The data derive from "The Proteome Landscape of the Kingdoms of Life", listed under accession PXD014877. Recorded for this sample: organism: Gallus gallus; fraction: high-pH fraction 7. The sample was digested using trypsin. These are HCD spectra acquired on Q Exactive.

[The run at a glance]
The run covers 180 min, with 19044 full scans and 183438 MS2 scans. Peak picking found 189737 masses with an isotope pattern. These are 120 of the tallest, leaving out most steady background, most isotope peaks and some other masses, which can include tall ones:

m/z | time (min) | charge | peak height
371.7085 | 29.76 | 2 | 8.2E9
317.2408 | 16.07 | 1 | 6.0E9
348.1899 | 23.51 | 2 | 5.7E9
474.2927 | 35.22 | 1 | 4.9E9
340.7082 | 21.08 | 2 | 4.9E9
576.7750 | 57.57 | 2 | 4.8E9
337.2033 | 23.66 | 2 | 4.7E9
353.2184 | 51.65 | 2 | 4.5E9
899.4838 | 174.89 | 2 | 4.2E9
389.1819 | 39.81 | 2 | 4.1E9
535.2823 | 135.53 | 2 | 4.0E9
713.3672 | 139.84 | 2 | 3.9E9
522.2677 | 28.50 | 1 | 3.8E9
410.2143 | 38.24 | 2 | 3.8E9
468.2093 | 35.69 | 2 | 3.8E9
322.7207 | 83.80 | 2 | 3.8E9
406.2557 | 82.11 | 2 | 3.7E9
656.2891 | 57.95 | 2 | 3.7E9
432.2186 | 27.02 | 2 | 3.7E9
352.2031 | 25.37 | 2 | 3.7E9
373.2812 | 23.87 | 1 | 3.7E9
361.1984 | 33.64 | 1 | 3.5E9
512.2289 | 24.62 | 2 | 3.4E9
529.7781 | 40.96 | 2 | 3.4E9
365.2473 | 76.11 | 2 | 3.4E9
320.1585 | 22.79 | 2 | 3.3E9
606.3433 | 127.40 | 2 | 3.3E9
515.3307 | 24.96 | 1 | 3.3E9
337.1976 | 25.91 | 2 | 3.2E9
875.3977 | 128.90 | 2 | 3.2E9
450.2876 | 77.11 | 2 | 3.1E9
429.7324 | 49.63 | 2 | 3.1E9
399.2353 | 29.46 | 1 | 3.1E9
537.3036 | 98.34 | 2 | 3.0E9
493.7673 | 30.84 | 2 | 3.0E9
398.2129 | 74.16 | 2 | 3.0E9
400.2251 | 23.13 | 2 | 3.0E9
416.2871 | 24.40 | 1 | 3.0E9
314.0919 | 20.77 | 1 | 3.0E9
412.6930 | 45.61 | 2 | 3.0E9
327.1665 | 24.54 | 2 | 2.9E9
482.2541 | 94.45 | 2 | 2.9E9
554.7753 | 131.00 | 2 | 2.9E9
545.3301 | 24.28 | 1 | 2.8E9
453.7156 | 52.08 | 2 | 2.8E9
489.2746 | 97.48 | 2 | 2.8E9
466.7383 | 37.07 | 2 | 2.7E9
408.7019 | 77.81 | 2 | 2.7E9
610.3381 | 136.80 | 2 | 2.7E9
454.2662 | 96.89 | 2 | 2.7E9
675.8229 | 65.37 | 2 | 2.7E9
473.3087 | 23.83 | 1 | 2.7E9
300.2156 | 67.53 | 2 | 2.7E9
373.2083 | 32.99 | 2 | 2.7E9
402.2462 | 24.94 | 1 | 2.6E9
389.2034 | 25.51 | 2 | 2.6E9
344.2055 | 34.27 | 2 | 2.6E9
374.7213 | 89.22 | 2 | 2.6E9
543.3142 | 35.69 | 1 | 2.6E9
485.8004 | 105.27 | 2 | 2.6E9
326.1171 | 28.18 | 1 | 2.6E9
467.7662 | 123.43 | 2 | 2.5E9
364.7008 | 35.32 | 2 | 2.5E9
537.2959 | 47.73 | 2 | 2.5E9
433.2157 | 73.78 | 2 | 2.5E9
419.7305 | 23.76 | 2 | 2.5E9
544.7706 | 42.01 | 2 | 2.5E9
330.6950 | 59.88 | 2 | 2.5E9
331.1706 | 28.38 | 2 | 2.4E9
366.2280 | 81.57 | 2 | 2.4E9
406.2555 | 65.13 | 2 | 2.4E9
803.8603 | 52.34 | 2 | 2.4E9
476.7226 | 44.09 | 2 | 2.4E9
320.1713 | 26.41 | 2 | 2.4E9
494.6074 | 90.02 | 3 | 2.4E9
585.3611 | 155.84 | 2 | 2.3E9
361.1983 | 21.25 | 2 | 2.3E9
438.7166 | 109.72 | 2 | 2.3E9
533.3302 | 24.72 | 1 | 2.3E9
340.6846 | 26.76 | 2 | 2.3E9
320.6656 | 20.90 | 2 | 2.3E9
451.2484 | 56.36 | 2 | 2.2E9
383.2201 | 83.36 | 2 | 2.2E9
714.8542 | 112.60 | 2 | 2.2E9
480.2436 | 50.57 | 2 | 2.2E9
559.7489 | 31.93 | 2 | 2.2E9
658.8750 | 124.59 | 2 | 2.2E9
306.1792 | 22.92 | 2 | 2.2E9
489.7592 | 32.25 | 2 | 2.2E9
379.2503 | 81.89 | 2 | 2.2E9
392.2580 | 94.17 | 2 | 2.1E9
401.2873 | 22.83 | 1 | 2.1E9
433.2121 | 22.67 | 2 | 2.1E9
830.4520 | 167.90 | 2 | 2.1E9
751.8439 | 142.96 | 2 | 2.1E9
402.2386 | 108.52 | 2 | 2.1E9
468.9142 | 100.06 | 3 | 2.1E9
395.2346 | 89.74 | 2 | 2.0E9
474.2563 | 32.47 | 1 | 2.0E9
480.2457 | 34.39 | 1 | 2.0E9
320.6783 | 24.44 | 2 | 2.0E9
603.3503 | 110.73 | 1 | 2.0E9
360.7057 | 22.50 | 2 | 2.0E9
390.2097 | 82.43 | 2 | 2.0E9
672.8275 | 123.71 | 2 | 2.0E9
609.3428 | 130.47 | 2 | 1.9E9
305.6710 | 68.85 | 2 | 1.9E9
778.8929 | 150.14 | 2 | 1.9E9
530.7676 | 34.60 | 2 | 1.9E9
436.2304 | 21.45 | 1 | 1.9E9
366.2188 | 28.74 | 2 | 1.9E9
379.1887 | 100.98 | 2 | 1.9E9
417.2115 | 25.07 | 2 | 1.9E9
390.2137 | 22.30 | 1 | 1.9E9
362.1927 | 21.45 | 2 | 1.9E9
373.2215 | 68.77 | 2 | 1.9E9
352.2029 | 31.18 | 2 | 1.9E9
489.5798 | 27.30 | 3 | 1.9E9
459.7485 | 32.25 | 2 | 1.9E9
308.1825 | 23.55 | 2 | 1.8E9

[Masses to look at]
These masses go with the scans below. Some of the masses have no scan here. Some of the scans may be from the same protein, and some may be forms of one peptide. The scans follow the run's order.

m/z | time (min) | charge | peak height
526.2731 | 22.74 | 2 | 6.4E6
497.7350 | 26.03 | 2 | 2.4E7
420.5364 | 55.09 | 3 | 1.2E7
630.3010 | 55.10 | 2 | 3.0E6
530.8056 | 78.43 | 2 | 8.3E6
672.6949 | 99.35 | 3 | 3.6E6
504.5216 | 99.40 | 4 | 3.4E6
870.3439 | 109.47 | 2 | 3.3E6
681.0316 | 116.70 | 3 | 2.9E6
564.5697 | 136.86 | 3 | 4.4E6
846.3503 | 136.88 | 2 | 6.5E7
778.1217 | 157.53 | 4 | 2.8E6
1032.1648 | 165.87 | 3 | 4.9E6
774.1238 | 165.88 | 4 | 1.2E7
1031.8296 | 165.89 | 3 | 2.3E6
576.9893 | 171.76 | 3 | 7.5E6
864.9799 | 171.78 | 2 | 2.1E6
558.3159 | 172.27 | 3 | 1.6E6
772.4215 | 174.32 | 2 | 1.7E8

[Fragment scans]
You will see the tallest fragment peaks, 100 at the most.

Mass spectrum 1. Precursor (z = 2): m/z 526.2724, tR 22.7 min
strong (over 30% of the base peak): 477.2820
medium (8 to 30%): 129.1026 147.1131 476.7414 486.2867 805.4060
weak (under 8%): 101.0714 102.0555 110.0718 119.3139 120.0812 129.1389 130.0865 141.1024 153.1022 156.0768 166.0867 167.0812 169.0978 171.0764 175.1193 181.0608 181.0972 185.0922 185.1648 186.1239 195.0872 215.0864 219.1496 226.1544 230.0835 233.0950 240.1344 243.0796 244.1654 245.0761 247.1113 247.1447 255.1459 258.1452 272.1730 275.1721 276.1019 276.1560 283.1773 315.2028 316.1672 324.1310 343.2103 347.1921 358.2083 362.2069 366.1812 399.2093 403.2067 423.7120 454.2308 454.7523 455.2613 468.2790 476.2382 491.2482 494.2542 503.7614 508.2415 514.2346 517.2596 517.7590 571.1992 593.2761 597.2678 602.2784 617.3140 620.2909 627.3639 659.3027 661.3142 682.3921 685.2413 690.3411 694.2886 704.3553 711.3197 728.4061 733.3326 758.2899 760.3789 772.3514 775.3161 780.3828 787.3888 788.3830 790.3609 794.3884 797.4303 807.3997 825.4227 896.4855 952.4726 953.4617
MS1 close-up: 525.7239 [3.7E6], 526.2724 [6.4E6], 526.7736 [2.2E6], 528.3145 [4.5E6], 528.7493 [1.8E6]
Annotation: 147.1131 (y1); 275.1721 (y2); 362.2069 (y3); 491.2482 (y4); 620.2909 (y5); 805.4060 (y6); 403.2067 (y6 2+); 952.4726 (y7); 476.7414 (y7 2+); 247.1447 (b2); 690.3411 (b5); 129.1026 (y1-H2O); 130.0865 (y1-NH3); 258.1452 (y2-NH3); 602.2784 (y5-H2O); 787.3888 (y6-H2O); 788.3830 (y6-NH3); 219.1496 (a2); 517.7590 (precursor-NH3 2+); 101.0714 (Q immonium); 102.0555 (E immonium); 120.0812 (F immonium)
Hits:
1) VFK(+57.02)EESQK | 0.75
2) another sequence or form | 0.25
From: BCL2 associated transcription factor 1 (BCLAF1, A0A1D5PC74), if the peptide is right

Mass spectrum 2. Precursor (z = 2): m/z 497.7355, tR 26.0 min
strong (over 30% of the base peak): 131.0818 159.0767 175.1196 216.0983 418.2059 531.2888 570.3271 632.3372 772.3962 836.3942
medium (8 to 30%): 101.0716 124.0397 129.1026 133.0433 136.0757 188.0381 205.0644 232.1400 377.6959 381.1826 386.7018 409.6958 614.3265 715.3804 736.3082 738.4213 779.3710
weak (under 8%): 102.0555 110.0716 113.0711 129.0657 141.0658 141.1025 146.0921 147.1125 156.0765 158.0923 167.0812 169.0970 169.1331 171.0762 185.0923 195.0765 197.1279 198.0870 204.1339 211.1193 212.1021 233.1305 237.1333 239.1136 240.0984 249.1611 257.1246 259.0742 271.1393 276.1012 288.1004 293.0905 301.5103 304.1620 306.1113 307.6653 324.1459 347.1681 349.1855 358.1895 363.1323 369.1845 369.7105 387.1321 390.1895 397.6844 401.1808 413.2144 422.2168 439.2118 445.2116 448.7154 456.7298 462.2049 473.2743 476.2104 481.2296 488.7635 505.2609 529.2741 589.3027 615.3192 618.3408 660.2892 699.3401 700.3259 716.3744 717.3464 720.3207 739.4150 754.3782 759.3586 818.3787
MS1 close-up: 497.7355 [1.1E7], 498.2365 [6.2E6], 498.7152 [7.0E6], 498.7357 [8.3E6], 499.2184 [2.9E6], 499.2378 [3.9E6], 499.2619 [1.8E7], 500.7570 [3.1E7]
Annotation: 175.1196 (y1); 304.1620 (y2); 418.2059 (y3); 531.2888 (y4); 632.3372 (y5); 779.3710 (y6); 390.1895 (y6 2+); 836.3942 (y7); 159.0767 (b2); 216.0983 (b3); 363.1323 (b4); 158.0923 (y1-NH3); 401.1808 (y3-NH3); 614.3265 (y5-H2O); 307.6653 (y5-H2O 2+); 358.1895 (y6-CH4SO 2+); 381.1826 (y6-H2O 2+); 772.3962 (y7-CH4SO); 818.3787 (y7-H2O); 409.6958 (y7-H2O 2+); 445.2116 (y8-H2O 2+); 141.0658 (b2-H2O); 198.0870 (b3-H2O); 131.0818 (a2); 101.0716 (internal-AG-CO); 129.0657 (internal-AG); 205.0644 (internal-GM(+15.99)); 276.1012 (internal-AGM(+15.99)); 288.1004 (internal-GM(+15.99)T-H2O); 306.1113 (internal-GM(+15.99)T); 102.0555 (E immonium)
Hits:
1) SAGM(+15.99)TLNER | 0.99
From: BCL2 associated transcription factor 1 (BCLAF1, A0A1D5PC74)

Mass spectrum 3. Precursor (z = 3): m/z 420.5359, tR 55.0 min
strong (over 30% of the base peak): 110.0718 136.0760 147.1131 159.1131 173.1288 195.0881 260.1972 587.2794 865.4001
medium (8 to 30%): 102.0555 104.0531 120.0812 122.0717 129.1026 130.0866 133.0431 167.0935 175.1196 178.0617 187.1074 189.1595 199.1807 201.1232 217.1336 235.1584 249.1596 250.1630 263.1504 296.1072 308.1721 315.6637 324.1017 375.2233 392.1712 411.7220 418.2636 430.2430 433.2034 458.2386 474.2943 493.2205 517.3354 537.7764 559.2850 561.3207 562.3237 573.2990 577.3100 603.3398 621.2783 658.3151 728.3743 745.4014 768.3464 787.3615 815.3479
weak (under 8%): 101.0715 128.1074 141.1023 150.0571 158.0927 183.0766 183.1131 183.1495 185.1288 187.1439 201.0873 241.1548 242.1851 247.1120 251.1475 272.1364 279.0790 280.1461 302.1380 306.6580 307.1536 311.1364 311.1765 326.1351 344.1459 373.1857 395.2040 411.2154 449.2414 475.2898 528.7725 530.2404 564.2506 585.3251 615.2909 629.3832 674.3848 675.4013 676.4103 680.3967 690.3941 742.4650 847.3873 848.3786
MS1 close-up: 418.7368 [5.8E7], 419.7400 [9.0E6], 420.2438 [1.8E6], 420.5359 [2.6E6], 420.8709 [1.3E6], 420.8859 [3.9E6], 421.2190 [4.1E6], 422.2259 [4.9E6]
Annotation: 175.1196 (y1); 392.1712 (y3); 493.2205 (y4); 247.1120 (y4 2+); 564.2506 (y5); 621.2783 (y6); 768.3464 (y7); 865.4001 (y8); 433.2034 (y8 2+); 530.2404 (y10 2+); 201.1232 (b2); 395.2040 (b4); 158.0927 (y1-NH3); 302.1380 (y6-H2O 2+); 847.3873 (y8-H2O); 848.3786 (y8-NH3); 183.1131 (b2-H2O); 173.1288 (a2); 308.1721 (internal-LGH); 373.1857 (internal-PFGA); 110.0718 (H immonium); 120.0812 (F immonium); 133.0431 (C(cam) immonium)
Hits:
1) SLGHPFGATGC(+57.02)R | 0.99
From: Trifunctional enzyme subunit beta, mitochondrial (HADHB, A0A8V0YB71)

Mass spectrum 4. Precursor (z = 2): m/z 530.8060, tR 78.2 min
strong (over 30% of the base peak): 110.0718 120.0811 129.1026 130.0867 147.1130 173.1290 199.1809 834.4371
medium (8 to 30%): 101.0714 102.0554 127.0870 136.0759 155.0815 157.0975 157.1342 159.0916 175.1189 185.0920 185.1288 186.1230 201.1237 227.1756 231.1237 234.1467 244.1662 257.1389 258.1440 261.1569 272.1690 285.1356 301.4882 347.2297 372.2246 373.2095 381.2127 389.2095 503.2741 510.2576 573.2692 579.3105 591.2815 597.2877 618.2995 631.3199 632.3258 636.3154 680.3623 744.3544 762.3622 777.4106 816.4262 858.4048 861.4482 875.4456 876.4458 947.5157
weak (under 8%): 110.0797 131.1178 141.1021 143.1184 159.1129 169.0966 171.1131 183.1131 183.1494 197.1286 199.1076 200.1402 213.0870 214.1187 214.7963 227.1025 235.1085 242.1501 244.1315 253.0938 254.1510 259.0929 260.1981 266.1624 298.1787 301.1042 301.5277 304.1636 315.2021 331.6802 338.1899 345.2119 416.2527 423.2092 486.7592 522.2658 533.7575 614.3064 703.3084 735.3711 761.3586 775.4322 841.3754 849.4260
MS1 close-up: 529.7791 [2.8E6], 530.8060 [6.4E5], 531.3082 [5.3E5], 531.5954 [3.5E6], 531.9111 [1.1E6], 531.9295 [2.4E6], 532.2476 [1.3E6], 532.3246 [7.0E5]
Annotation: 147.1130 (y1); 244.1662 (y2); 345.2119 (y3); 416.2527 (y4); 579.3105 (y5); 680.3623 (y6); 777.4106 (y7); 389.2095 (y7 2+); 834.4371 (y8); 947.5157 (y9); 227.1756 (b2); 129.1026 (y1-H2O); 130.0867 (y1-NH3); 331.6802 (y6-H2O 2+); 816.4262 (y8-H2O); 199.1809 (a2); 136.0759 (Y immonium)
Hits:
1) LLGPTYATPK | 0.99
From: Trifunctional enzyme subunit beta, mitochondrial (HADHB, A0A8V0YB71)

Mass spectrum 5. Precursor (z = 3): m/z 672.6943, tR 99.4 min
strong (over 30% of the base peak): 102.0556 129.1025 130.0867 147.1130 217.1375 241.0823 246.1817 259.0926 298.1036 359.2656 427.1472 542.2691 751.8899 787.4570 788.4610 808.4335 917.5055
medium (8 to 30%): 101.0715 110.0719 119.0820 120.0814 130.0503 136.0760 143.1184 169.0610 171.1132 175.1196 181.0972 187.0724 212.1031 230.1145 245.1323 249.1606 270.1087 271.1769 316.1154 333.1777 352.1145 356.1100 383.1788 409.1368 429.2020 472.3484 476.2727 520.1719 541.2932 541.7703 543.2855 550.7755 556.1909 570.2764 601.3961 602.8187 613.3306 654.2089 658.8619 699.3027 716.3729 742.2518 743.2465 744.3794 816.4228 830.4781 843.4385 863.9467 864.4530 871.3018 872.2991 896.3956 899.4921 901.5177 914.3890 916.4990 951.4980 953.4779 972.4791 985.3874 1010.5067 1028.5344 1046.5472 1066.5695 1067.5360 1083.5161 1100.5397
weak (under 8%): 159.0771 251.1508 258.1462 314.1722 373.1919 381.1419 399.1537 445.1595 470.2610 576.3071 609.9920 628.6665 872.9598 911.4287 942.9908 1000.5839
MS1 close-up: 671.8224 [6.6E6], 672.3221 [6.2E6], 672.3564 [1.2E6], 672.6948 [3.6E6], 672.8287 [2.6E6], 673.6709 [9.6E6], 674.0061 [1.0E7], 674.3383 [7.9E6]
Annotation: 147.1130 (y1); 333.1777 (y3); 816.4228 (y7); 953.4779 (y8); 1066.5695 (y9); 658.8619 (y11 2+); 716.3729 (y12 2+); 751.8899 (y13 2+); 808.4335 (y14 2+); 951.4980 (y17 2+); 171.1132 (b2); 129.1025 (y1-H2O); 130.0867 (y1-NH3); 258.1462 (y2-H2O); 863.9467 (y15-NH3 2+); 942.9908 (y17-NH3 2+); 143.1184 (a2); 101.0715 (Q immonium); 102.0556 (E immonium); 110.0719 (H immonium); 864.4530 (y15-NH3 2+ M+1)
Hits:
1) LGTQLADLHLHNQQLGEK selected as M+1 | 0.99
From: protein-ribulosamine 3-kinase (FN3KRP, R4GG02)

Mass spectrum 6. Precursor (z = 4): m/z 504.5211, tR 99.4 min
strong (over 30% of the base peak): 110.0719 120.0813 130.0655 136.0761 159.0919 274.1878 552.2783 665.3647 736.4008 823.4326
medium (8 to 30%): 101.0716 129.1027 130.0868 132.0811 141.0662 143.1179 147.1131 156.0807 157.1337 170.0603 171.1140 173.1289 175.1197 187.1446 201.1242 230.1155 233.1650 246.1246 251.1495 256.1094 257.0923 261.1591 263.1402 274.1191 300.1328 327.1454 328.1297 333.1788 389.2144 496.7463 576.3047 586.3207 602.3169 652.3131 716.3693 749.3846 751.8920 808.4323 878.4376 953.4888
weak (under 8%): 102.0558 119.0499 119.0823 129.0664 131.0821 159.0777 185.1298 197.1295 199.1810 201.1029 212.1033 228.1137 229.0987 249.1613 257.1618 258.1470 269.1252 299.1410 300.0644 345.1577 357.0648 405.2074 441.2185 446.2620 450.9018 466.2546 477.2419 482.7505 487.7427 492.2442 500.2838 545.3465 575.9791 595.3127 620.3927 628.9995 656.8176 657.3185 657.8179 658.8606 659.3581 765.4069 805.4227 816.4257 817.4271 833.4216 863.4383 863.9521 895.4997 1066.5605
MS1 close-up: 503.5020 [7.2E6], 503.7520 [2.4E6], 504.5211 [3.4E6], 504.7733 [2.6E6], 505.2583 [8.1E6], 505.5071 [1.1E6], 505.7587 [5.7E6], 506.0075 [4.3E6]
Annotation: 147.1131 (y1); 333.1788 (y3); 446.2620 (y4); 816.4257 (y7); 953.4888 (y8); 477.2419 (y8 2+); 1066.5605 (y9); 602.3169 (y10 2+); 658.8606 (y11 2+); 716.3693 (y12 2+); 751.8920 (y13 2+); 808.4323 (y14 2+); 171.1140 (b2); 129.1027 (y1-H2O); 130.0868 (y1-NH3); 258.1470 (y2-H2O); 130.0655 (y2-NH3 2+); 863.9521 (y15-NH3 2+); 466.2546 (b9-H2O 2+); 143.1179 (a2); 101.0716 (Q immonium); 102.0558 (E immonium); 110.0719 (H immonium); 659.3581 (y11 2+ M+1)
Hits:
1) LGTQLADLHLHNQQLGEK | 0.99
From: protein-ribulosamine 3-kinase (FN3KRP, R4GG02)

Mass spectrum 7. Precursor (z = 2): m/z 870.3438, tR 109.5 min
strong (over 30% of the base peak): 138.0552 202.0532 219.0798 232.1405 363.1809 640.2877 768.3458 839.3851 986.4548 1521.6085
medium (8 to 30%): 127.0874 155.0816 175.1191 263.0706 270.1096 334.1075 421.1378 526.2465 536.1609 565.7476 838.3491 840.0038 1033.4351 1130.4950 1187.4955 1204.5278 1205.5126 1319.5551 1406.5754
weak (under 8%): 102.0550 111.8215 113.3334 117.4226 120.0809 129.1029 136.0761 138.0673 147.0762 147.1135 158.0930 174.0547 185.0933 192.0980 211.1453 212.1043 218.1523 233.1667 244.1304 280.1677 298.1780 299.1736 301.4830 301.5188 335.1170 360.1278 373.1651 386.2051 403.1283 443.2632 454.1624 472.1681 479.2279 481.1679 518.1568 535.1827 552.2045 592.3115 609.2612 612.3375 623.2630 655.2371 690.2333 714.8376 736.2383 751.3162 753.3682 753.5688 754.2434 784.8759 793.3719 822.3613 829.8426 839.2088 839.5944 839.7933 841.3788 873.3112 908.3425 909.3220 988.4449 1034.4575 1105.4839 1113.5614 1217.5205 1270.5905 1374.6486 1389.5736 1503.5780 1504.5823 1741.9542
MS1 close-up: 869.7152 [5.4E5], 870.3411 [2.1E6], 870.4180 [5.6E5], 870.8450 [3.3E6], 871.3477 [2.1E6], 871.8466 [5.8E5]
Annotation: 175.1191 (y1); 232.1405 (y2); 363.1809 (y3); 526.2465 (y4); 640.2877 (y5); 768.3458 (y6); 839.3851 (y7); 986.4548 (y8); 1204.5278 (y9); 1319.5551 (y10); 1406.5754 (y11); 1521.6085 (y12); 219.0798 (b2); 334.1075 (b3); 421.1378 (b4); 536.1609 (b5); 754.2434 (b6); 158.0930 (y1-NH3); 623.2630 (y5-NH3); 751.3162 (y6-NH3); 822.3613 (y7-NH3); 1187.4955 (y9-NH3); 1504.5823 (y12-NH3); 155.0816 (b2-CH4SO); 270.1096 (b3-CH4SO); 403.1283 (b4-H2O); 472.1681 (b5-CH4SO); 518.1568 (b5-H2O); 690.2333 (b6-CH4SO); 908.3425 (b8-CH4SO); 838.3491 (precursor-CH4SO 2+); 263.0706 (internal-M(+15.99)D); 120.0809 (F immonium); 136.0761 (Y immonium)
Hits:
1) AM(+15.99)DSDW(+31.99)FAQNYMGR | 0.90
From: Trifunctional enzyme subunit beta, mitochondrial (HADHB, A0A8V0YB71)

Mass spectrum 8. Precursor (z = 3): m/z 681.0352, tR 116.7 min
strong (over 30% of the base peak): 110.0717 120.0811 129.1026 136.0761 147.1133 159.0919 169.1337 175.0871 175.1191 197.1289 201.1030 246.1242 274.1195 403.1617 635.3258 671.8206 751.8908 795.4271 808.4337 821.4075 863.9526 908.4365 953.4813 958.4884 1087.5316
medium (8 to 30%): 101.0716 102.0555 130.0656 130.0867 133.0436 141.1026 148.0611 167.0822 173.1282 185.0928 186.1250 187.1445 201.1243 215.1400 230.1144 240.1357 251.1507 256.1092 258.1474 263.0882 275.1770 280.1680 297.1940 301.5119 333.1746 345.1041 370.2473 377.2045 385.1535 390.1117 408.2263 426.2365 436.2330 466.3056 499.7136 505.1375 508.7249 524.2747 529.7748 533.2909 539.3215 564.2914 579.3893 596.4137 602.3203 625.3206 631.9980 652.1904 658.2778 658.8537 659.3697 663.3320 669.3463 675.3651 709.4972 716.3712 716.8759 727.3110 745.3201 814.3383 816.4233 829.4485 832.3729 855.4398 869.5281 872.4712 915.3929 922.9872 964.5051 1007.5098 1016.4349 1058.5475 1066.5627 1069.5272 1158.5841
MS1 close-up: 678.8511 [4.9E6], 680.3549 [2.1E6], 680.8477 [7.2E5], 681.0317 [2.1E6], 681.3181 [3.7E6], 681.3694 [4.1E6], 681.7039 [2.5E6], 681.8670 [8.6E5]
Compared with scan 6, the neutral mass is about 26.03 Da heavier. The peaks in common include scan 6's y7, y8, y9, y10 2+, y11 2+, y12 2+, y13 2+ and y14 2+.
Annotation: 147.1133 (y1); 333.1746 (y3); 816.4233 (y7); 953.4813 (y8); 1066.5627 (y9); 602.3203 (y10 2+); 658.8537 (y11 2+); 716.3712 (y12 2+); 751.8908 (y13 2+); 808.4337 (y14 2+); 872.4712 (y15 2+); 922.9872 (y16 2+); 197.1289 (b2); 426.2365 (b4); 539.3215 (b5); 129.1026 (y1-H2O); 130.0867 (y1-NH3); 258.1474 (y2-H2O); 863.9526 (y15-NH3 2+); 280.1680 (b3-H2O); 408.2263 (b4-H2O); 169.1337 (a2); 675.3651 (precursor-NH3 3+); 101.0716 (Q immonium); 102.0555 (E immonium); 110.0717 (H immonium); 716.8759 (y12 2+ M+1)
Hits:
1) (+26.02)-LGTQLADLHLHNQQLGEK | 0.60
2) another sequence or form | 0.40
From: protein-ribulosamine 3-kinase (FN3KRP, R4GG02), if the peptide is right

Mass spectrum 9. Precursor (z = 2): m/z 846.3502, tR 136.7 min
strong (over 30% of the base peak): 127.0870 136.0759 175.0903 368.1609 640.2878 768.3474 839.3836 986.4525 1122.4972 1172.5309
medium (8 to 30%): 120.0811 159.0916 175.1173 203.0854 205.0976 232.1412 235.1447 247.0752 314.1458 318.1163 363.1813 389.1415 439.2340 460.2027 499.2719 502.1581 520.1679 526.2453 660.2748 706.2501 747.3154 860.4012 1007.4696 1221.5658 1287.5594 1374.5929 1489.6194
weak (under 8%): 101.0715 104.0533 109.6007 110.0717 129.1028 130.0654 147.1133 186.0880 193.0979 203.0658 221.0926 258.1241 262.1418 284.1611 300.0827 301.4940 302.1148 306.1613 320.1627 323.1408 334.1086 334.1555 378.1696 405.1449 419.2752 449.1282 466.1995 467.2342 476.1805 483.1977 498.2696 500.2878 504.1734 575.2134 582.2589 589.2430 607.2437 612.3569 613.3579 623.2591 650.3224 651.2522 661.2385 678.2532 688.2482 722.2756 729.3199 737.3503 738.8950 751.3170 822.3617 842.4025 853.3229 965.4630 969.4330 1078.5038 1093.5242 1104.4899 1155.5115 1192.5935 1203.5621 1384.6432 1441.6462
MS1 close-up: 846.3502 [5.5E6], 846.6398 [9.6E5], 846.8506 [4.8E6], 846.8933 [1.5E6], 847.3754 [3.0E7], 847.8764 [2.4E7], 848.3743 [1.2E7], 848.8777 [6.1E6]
Compared with scan 7, the neutral mass is about 47.99 Da lighter. Shared peaks include that scan's y1, y2, y3, y4, y5, y6, y7 and y8. Moved by the same mass: scan 7's b6 to 706.2501.
Annotation: 175.1173 (y1); 232.1412 (y2); 363.1813 (y3); 526.2453 (y4); 640.2878 (y5); 768.3474 (y6); 839.3836 (y7); 986.4525 (y8); 1172.5309 (y9); 1287.5594 (y10); 1374.5929 (y11); 1489.6194 (y12); 203.0854 (b2); 318.1163 (b3); 405.1449 (b4); 520.1679 (b5); 706.2501 (b6); 853.3229 (b7); 623.2591 (y5-NH3); 751.3170 (y6-NH3); 822.3617 (y7-NH3); 969.4330 (y8-NH3); 1155.5115 (y9-NH3); 502.1581 (b5-H2O); 175.0903 (a2); 678.2532 (a6); 203.0658 (internal-DS); 247.0752 (internal-MD); 302.1148 (internal-DW); 306.1613 (internal-WF-CO); 334.1086 (internal-MDS); 334.1555 (internal-WF); 504.1734 (internal-DSDW); 101.0715 (Q immonium); 104.0533 (M immonium); 120.0811 (F immonium); 136.0759 (Y immonium); 159.0916 (W immonium)
Hits:
1) AMDSDWFAQNYMGR | 0.99
From: Trifunctional enzyme subunit beta, mitochondrial (HADHB, A0A8V0YB71)
Likely co-fragmented peptide: ANQWVQEVSALM(+15.99)DGK, 2+, precursor 846.40. Ions: 147.1133 (y1); 186.0880 (b2); 314.1458 (b3); 466.1995 (y4); 650.3224 (y6); 737.3503 (y7); 965.4630 (y9); 1093.5242 (y10); 1192.5935 (y11)

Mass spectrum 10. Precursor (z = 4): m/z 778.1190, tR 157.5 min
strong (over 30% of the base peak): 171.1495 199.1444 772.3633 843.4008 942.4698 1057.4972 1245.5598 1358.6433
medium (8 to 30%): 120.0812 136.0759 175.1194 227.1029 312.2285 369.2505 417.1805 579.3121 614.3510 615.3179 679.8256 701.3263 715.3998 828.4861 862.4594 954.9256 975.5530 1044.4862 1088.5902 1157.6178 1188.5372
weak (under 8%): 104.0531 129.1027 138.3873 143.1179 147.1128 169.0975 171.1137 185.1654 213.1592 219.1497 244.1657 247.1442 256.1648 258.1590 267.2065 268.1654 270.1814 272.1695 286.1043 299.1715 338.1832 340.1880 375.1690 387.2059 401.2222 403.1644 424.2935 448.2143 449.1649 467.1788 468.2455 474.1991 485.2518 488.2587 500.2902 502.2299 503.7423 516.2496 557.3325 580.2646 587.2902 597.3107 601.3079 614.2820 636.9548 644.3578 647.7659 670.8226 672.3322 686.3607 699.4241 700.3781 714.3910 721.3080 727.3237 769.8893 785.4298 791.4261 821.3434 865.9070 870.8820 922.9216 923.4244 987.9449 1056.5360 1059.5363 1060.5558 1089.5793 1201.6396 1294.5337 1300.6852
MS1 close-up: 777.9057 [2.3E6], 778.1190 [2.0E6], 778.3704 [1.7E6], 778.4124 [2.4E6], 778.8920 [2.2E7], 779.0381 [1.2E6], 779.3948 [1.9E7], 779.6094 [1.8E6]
Annotation: 175.1194 (y1); 448.2143 (y4); 1294.5337 (y12); 647.7659 (y12 2+); 721.3080 (y13 2+); 821.3434 (y15 2+); 870.8820 (y16 2+); 954.9256 (y18 2+); 636.9548 (y18 3+); 644.3578 (b5); 791.4261 (b6); 862.4594 (b7); 1201.6396 (b10); 922.9216 (y18-CH4SO 2+); 387.2059 (b6-H2O 2+); 942.4698 (b8-NH3); 104.0531 (M immonium); 120.0812 (F immonium); 136.0759 (Y immonium)
Hits:
1) IRPNYFAPELPAVAEFSTSETM(+15.99)GHSADR | 0.90
From: Trifunctional enzyme subunit beta, mitochondrial (HADHB, A0A8V0YB71)
Likely co-fragmented peptide: VVIGMDVAASEFYR, 2+, precursor 778.89. Ions: 199.1444 (b2); 312.2285 (b3); 338.1832 (y2); 369.2505 (b4); 485.2518 (y3); 500.2902 (b5); 615.3179 (b6); 701.3263 (y5); 714.3910 (b7); 772.3633 (y6); 785.4298 (b8); 843.4008 (y7); 1057.4972 (y9); 1188.5372 (y10); 1245.5598 (y11); 1358.6433 (y12)

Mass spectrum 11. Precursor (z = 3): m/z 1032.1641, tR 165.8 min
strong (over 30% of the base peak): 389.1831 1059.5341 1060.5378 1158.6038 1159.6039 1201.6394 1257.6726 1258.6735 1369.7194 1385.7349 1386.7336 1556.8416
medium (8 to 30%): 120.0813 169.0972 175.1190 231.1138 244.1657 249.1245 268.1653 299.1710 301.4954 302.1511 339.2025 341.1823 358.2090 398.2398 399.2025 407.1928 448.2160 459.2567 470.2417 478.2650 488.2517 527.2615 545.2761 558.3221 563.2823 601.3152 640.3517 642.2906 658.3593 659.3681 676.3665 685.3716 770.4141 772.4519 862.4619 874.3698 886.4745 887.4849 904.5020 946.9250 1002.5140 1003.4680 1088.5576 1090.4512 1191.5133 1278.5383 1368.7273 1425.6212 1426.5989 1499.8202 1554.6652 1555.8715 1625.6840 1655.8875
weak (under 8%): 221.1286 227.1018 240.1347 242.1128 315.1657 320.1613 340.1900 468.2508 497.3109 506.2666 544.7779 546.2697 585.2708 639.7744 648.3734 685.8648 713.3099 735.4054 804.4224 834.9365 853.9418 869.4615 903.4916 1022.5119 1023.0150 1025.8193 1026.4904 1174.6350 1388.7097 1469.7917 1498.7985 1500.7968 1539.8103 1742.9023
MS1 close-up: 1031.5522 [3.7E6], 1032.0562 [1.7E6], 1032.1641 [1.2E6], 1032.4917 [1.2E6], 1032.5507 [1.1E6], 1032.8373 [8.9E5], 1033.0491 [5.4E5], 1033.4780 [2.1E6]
Annotation: 175.1190 (y1); 448.2160 (y4); 585.2708 (y5); 642.2906 (y6); 874.3698 (y8); 1090.4512 (y10); 1191.5133 (y11); 1278.5383 (y12); 639.7744 (y12 2+); 1425.6212 (y13); 713.3099 (y13 2+); 1554.6652 (y14); 1625.6840 (y15); 946.9250 (y18 2+); 1003.4680 (y19 2+); 862.4619 (b7); 1088.5576 (b9); 544.7779 (b9 2+); 1201.6394 (b10); 601.3152 (b10 2+); 1369.7194 (b12); 685.3716 (b12 2+); 1539.8103 (b14); 770.4141 (b14 2+); 834.9365 (b15 2+); 1002.5140 (b18 2+); 676.3665 (b12-H2O 2+); 1025.8193 (precursor-H2O 3+); 268.1653 (internal-PAV); 339.2025 (internal-PAVA); 120.0813 (F immonium); 545.2761 (b9 2+ M+1)
Hits:
1) IRPNYFAPELPAVAEFSTSETMGHSADR selected as M+1 | 0.99
From: Trifunctional enzyme subunit beta, mitochondrial (HADHB, A0A8V0YB71)

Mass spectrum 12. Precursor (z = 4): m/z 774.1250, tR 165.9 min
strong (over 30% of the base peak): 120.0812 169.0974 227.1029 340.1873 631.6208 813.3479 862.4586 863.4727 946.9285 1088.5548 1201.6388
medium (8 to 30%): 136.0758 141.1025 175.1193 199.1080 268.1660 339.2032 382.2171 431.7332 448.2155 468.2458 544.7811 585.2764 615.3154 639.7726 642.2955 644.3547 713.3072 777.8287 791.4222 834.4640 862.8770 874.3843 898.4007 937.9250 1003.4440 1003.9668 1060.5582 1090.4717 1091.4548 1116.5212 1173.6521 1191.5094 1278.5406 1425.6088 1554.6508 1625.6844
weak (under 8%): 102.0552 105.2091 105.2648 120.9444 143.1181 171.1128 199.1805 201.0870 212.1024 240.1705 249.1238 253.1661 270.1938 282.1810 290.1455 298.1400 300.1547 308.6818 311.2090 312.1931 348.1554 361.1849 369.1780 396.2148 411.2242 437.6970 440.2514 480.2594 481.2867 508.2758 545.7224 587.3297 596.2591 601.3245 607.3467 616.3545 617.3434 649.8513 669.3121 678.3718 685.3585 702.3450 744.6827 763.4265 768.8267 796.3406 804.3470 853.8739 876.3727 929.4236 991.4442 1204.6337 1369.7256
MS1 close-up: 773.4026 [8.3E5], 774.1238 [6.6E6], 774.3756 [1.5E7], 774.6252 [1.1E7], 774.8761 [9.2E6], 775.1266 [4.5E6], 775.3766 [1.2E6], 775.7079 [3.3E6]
Against scan 10, this peptide measures about 15.98 Da lighter. Shared peaks include that scan's b5, b6, b7, b10, y1 and y4. Moved by the same mass, divided by the ion's charge: scan 10's y12 to 1278.5406, y12 2+ to 639.7726, y13 2+ to 713.3072, y15 2+ to 813.3479, y16 2+ to 862.8770.
Annotation: 175.1193 (y1); 290.1455 (y2); 361.1849 (y3); 448.2155 (y4); 585.2764 (y5); 642.2955 (y6); 874.3843 (y8); 437.6970 (y8 2+); 1090.4717 (y10); 1191.5094 (y11); 596.2591 (y11 2+); 1278.5406 (y12); 639.7726 (y12 2+); 1425.6088 (y13); 713.3072 (y13 2+); 1554.6508 (y14); 777.8287 (y14 2+); 1625.6844 (y15); 813.3479 (y15 2+); 862.8770 (y16 2+); 898.4007 (y17 2+); 946.9285 (y18 2+); 631.6208 (y18 3+); 669.3121 (y19 3+); 1116.5212 (y21 2+); 744.6827 (y21 3+); 270.1938 (b2); 481.2867 (b4); 644.3547 (b5); 791.4222 (b6); 396.2148 (b6 2+); 862.4586 (b7); 431.7332 (b7 2+); 480.2594 (b8 2+); 1088.5548 (b9); 544.7811 (b9 2+); 1201.6388 (b10); 601.3245 (b10 2+); 649.8513 (b11 2+); 1369.7256 (b12); 768.8267 (y14-H2O 2+); 804.3470 (y15-H2O 2+); 853.8739 (y16-H2O 2+); 937.9250 (y18-H2O 2+); 253.1661 (b2-NH3); 616.3545 (a5); 763.4265 (a6); 834.4640 (a7); 1060.5582 (a9); 141.1025 (internal-AP-CO); 143.1181 (internal-AV-CO); 169.0974 (internal-AP); 171.1128 (internal-AV); 199.1080 (internal-PE-CO); 201.0870 (internal-AE); 212.1024 (internal-PN); 227.1029 (internal-PE); 268.1660 (internal-PAV); 282.1810 (internal-LPA); 298.1400 (internal-APE); 300.1547 (internal-VAE); 339.2032 (internal-PAVA); 340.1873 (internal-PEL); 348.1554 (internal-AEF); 411.2242 (internal-APEL); 468.2458 (internal-PAVAE); 508.2758 (internal-PELPA); 607.3467 (internal-PELPAV); 615.3154 (internal-PAVAEF); 102.0552 (E immonium); 120.0812 (F immonium); 136.0758 (Y immonium)
Hits:
1) IRPNYFAPELPAVAEFSTSETMGHSADR | 0.99
From: Trifunctional enzyme subunit beta, mitochondrial (HADHB, A0A8V0YB71)

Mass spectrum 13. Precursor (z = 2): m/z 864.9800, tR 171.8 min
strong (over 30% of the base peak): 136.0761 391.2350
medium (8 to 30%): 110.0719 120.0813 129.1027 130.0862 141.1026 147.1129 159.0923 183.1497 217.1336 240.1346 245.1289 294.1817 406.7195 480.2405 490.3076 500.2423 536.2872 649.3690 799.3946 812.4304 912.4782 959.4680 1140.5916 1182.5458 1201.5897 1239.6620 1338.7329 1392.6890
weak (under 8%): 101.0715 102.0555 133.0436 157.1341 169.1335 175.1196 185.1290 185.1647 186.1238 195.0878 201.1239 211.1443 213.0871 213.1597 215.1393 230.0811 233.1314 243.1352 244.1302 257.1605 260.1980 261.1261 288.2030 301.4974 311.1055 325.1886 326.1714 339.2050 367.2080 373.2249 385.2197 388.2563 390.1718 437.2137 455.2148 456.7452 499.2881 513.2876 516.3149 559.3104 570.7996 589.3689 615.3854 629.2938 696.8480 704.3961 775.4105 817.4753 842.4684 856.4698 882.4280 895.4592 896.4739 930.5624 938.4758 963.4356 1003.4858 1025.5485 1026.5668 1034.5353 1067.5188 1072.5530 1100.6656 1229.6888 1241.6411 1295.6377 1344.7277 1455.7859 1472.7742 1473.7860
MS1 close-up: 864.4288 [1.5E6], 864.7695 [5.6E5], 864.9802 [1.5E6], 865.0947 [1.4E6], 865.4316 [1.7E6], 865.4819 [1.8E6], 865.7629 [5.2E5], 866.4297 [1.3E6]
Annotation: 147.1129 (y1); 294.1817 (y2); 391.2350 (y3); 490.3076 (y4); 589.3689 (y5); 704.3961 (y6); 817.4753 (y7); 930.5624 (y8); 1100.6656 (y10); 1344.7277 (y12); 1472.7742 (y13); 257.1605 (b2); 385.2197 (b3); 500.2423 (b4); 629.2938 (b5); 799.3946 (b7); 912.4782 (b8); 456.7452 (b8 2+); 1025.5485 (b9); 513.2876 (b9 2+); 1140.5916 (b10); 570.7996 (b10 2+); 1239.6620 (b11); 1338.7329 (b12); 129.1027 (y1-H2O); 130.0862 (y1-NH3); 373.2249 (y3-H2O); 1455.7859 (y13-NH3); 240.1346 (b2-NH3); 367.2080 (b3-H2O); 895.4592 (b8-NH3); 856.4698 (precursor-NH3 2+); 217.1336 (internal-PF-CO); 245.1289 (internal-PF); 101.0715 (Q immonium); 102.0555 (E immonium); 120.0813 (F immonium)
Hits:
1) K(+57.02)AQDEGLLLDVVPFK | 0.90
From: Trifunctional enzyme subunit beta, mitochondrial (HADHB, A0A8V0YB71)

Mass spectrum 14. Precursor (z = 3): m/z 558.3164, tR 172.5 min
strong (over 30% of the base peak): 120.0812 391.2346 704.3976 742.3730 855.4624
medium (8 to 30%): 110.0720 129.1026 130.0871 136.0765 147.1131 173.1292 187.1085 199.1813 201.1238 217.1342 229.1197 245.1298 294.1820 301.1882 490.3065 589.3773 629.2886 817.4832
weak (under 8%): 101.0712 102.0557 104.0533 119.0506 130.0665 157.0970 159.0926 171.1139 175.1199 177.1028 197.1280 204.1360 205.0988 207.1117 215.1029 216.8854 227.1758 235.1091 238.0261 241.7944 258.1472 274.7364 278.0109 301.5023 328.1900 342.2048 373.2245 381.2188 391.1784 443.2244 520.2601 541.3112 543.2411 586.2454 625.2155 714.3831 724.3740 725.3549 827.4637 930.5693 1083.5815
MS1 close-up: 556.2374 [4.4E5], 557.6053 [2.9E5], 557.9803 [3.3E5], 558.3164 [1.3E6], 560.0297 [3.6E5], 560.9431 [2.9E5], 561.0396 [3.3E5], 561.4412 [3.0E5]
Annotation: 147.1131 (y1); 294.1820 (y2); 391.2346 (y3); 490.3065 (y4); 589.3773 (y5); 704.3976 (y6); 817.4832 (y7); 930.5693 (y8); 443.2244 (b4); 629.2886 (b6); 742.3730 (b7); 855.4624 (b8); 1083.5815 (b10); 129.1026 (y1-H2O); 130.0871 (y1-NH3); 373.2245 (y3-H2O); 724.3740 (b7-H2O); 725.3549 (b7-NH3); 714.3831 (a7); 827.4637 (a8); 171.1139 (internal-GL); 187.1085 (internal-DV-CO); 197.1280 (internal-VP); 199.1813 (internal-LL-CO); 201.1238 (internal-LD-CO); 215.1029 (internal-DV); 217.1342 (internal-PF-CO); 227.1758 (internal-LL); 229.1197 (internal-LD); 245.1298 (internal-PF); 328.1900 (internal-LDV); 342.2048 (internal-LLD); 101.0712 (Q immonium); 102.0557 (E immonium); 120.0812 (F immonium)
Hits:
1) KAQDEGLLLDVVPFK selected as M+1 | 0.99
From: Trifunctional enzyme subunit beta, mitochondrial (HADHB, A0A8V0YB71)

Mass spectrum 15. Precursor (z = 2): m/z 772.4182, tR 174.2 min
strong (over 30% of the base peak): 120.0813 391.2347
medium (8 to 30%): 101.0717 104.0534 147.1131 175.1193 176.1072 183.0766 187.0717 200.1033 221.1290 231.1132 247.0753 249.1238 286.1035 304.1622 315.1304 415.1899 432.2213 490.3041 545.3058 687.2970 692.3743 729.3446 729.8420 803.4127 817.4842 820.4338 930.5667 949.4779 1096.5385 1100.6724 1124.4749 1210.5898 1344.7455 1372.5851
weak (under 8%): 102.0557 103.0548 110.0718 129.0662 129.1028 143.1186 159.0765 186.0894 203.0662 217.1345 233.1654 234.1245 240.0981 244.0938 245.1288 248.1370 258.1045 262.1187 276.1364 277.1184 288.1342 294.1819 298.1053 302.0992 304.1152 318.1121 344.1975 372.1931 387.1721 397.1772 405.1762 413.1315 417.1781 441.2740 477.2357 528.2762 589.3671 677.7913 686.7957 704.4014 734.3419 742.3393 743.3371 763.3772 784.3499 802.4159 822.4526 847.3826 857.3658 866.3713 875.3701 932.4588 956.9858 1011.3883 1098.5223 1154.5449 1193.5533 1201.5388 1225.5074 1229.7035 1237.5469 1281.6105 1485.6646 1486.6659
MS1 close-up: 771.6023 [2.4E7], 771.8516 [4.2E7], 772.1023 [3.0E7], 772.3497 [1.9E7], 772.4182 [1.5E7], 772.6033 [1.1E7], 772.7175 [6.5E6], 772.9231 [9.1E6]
Against scan 13, this peptide measures about 185.12 Da lighter. Recurring here: that scan's y3, y4, y5, y6, y7, y8, y10 and y12.
Annotation: 147.1131 (y1); 294.1819 (y2); 391.2347 (y3); 490.3041 (y4); 589.3671 (y5); 704.4014 (y6); 817.4842 (y7); 930.5667 (y8); 1100.6724 (y10); 1344.7455 (y12); 200.1033 (b2); 315.1304 (b3); 129.1028 (y1-H2O); 183.0766 (b2-NH3); 298.1053 (b3-NH3); 302.0992 (internal-DEG); 344.1975 (internal-VPF); 441.2740 (internal-LLDV); 101.0717 (Q immonium); 102.0557 (E immonium); 120.0813 (F immonium)
Hits:
1) AQDEGLLLDVVPFK | 0.99
From: Trifunctional enzyme subunit beta, mitochondrial (HADHB, A0A8V0YB71)
Likely co-fragmented peptide: FTLDC(+57.02)THPVEDGIMDAANFEQFLQER, 4+, precursor 771.60. Ions: 175.1193 (y1); 249.1238 (b2); 304.1622 (y2); 432.2213 (y3); 477.2357 (b4); 545.3058 (y4); 692.3743 (y5); 820.4338 (y6); 875.3701 (b7); 949.4779 (y7); 1096.5385 (y8); 1210.5898 (y9); 1372.5851 (b12); 1485.6646 (b13)

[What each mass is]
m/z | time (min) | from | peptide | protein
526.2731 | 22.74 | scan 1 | VFK(+57.02)EESQK (uncertain) | BCLAF1, if the peptide is right
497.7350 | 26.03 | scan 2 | SAGM(+15.99)TLNER | BCLAF1
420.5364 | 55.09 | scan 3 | SLGHPFGATGC(+57.02)R | HADHB
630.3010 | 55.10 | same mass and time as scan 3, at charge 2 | SLGHPFGATGC(+57.02)R | HADHB
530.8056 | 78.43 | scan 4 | LLGPTYATPK | HADHB
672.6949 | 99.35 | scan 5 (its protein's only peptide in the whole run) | LGTQLADLHLHNQQLGEK selected as M+1 | FN3KRP (rests on one peptide)
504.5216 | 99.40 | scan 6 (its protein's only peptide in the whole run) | LGTQLADLHLHNQQLGEK | FN3KRP (rests on one peptide)
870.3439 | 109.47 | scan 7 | AM(+15.99)DSDW(+31.99)FAQNYMGR | HADHB
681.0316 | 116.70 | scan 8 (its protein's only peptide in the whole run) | (+26.02)-LGTQLADLHLHNQQLGEK (uncertain) | FN3KRP, if the peptide is right (rests on one peptide)
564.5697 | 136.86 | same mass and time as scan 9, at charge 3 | AMDSDWFAQNYMGR | HADHB
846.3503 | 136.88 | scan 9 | AMDSDWFAQNYMGR | HADHB
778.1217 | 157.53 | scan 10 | IRPNYFAPELPAVAEFSTSETM(+15.99)GHSADR | HADHB
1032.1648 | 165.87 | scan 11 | IRPNYFAPELPAVAEFSTSETMGHSADR selected as M+1 | HADHB
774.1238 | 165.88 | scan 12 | IRPNYFAPELPAVAEFSTSETMGHSADR | HADHB
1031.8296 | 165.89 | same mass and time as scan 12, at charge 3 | IRPNYFAPELPAVAEFSTSETMGHSADR | HADHB
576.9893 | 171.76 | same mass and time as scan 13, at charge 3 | K(+57.02)AQDEGLLLDVVPFK | HADHB
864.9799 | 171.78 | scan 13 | K(+57.02)AQDEGLLLDVVPFK | HADHB
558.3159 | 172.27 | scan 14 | KAQDEGLLLDVVPFK selected as M+1 | HADHB
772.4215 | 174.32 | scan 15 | AQDEGLLLDVVPFK | HADHB

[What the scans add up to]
- Scans 3, 4, 7, 9, 10, 11, 12, 13, 14 and 15: 6 peptides of Trifunctional enzyme subunit beta, mitochondrial (HADHB, A0A8V0YB71). These scans cover residues 222-249, 274-288, 372-381, 412-425 and 445-456 of its 494 residues.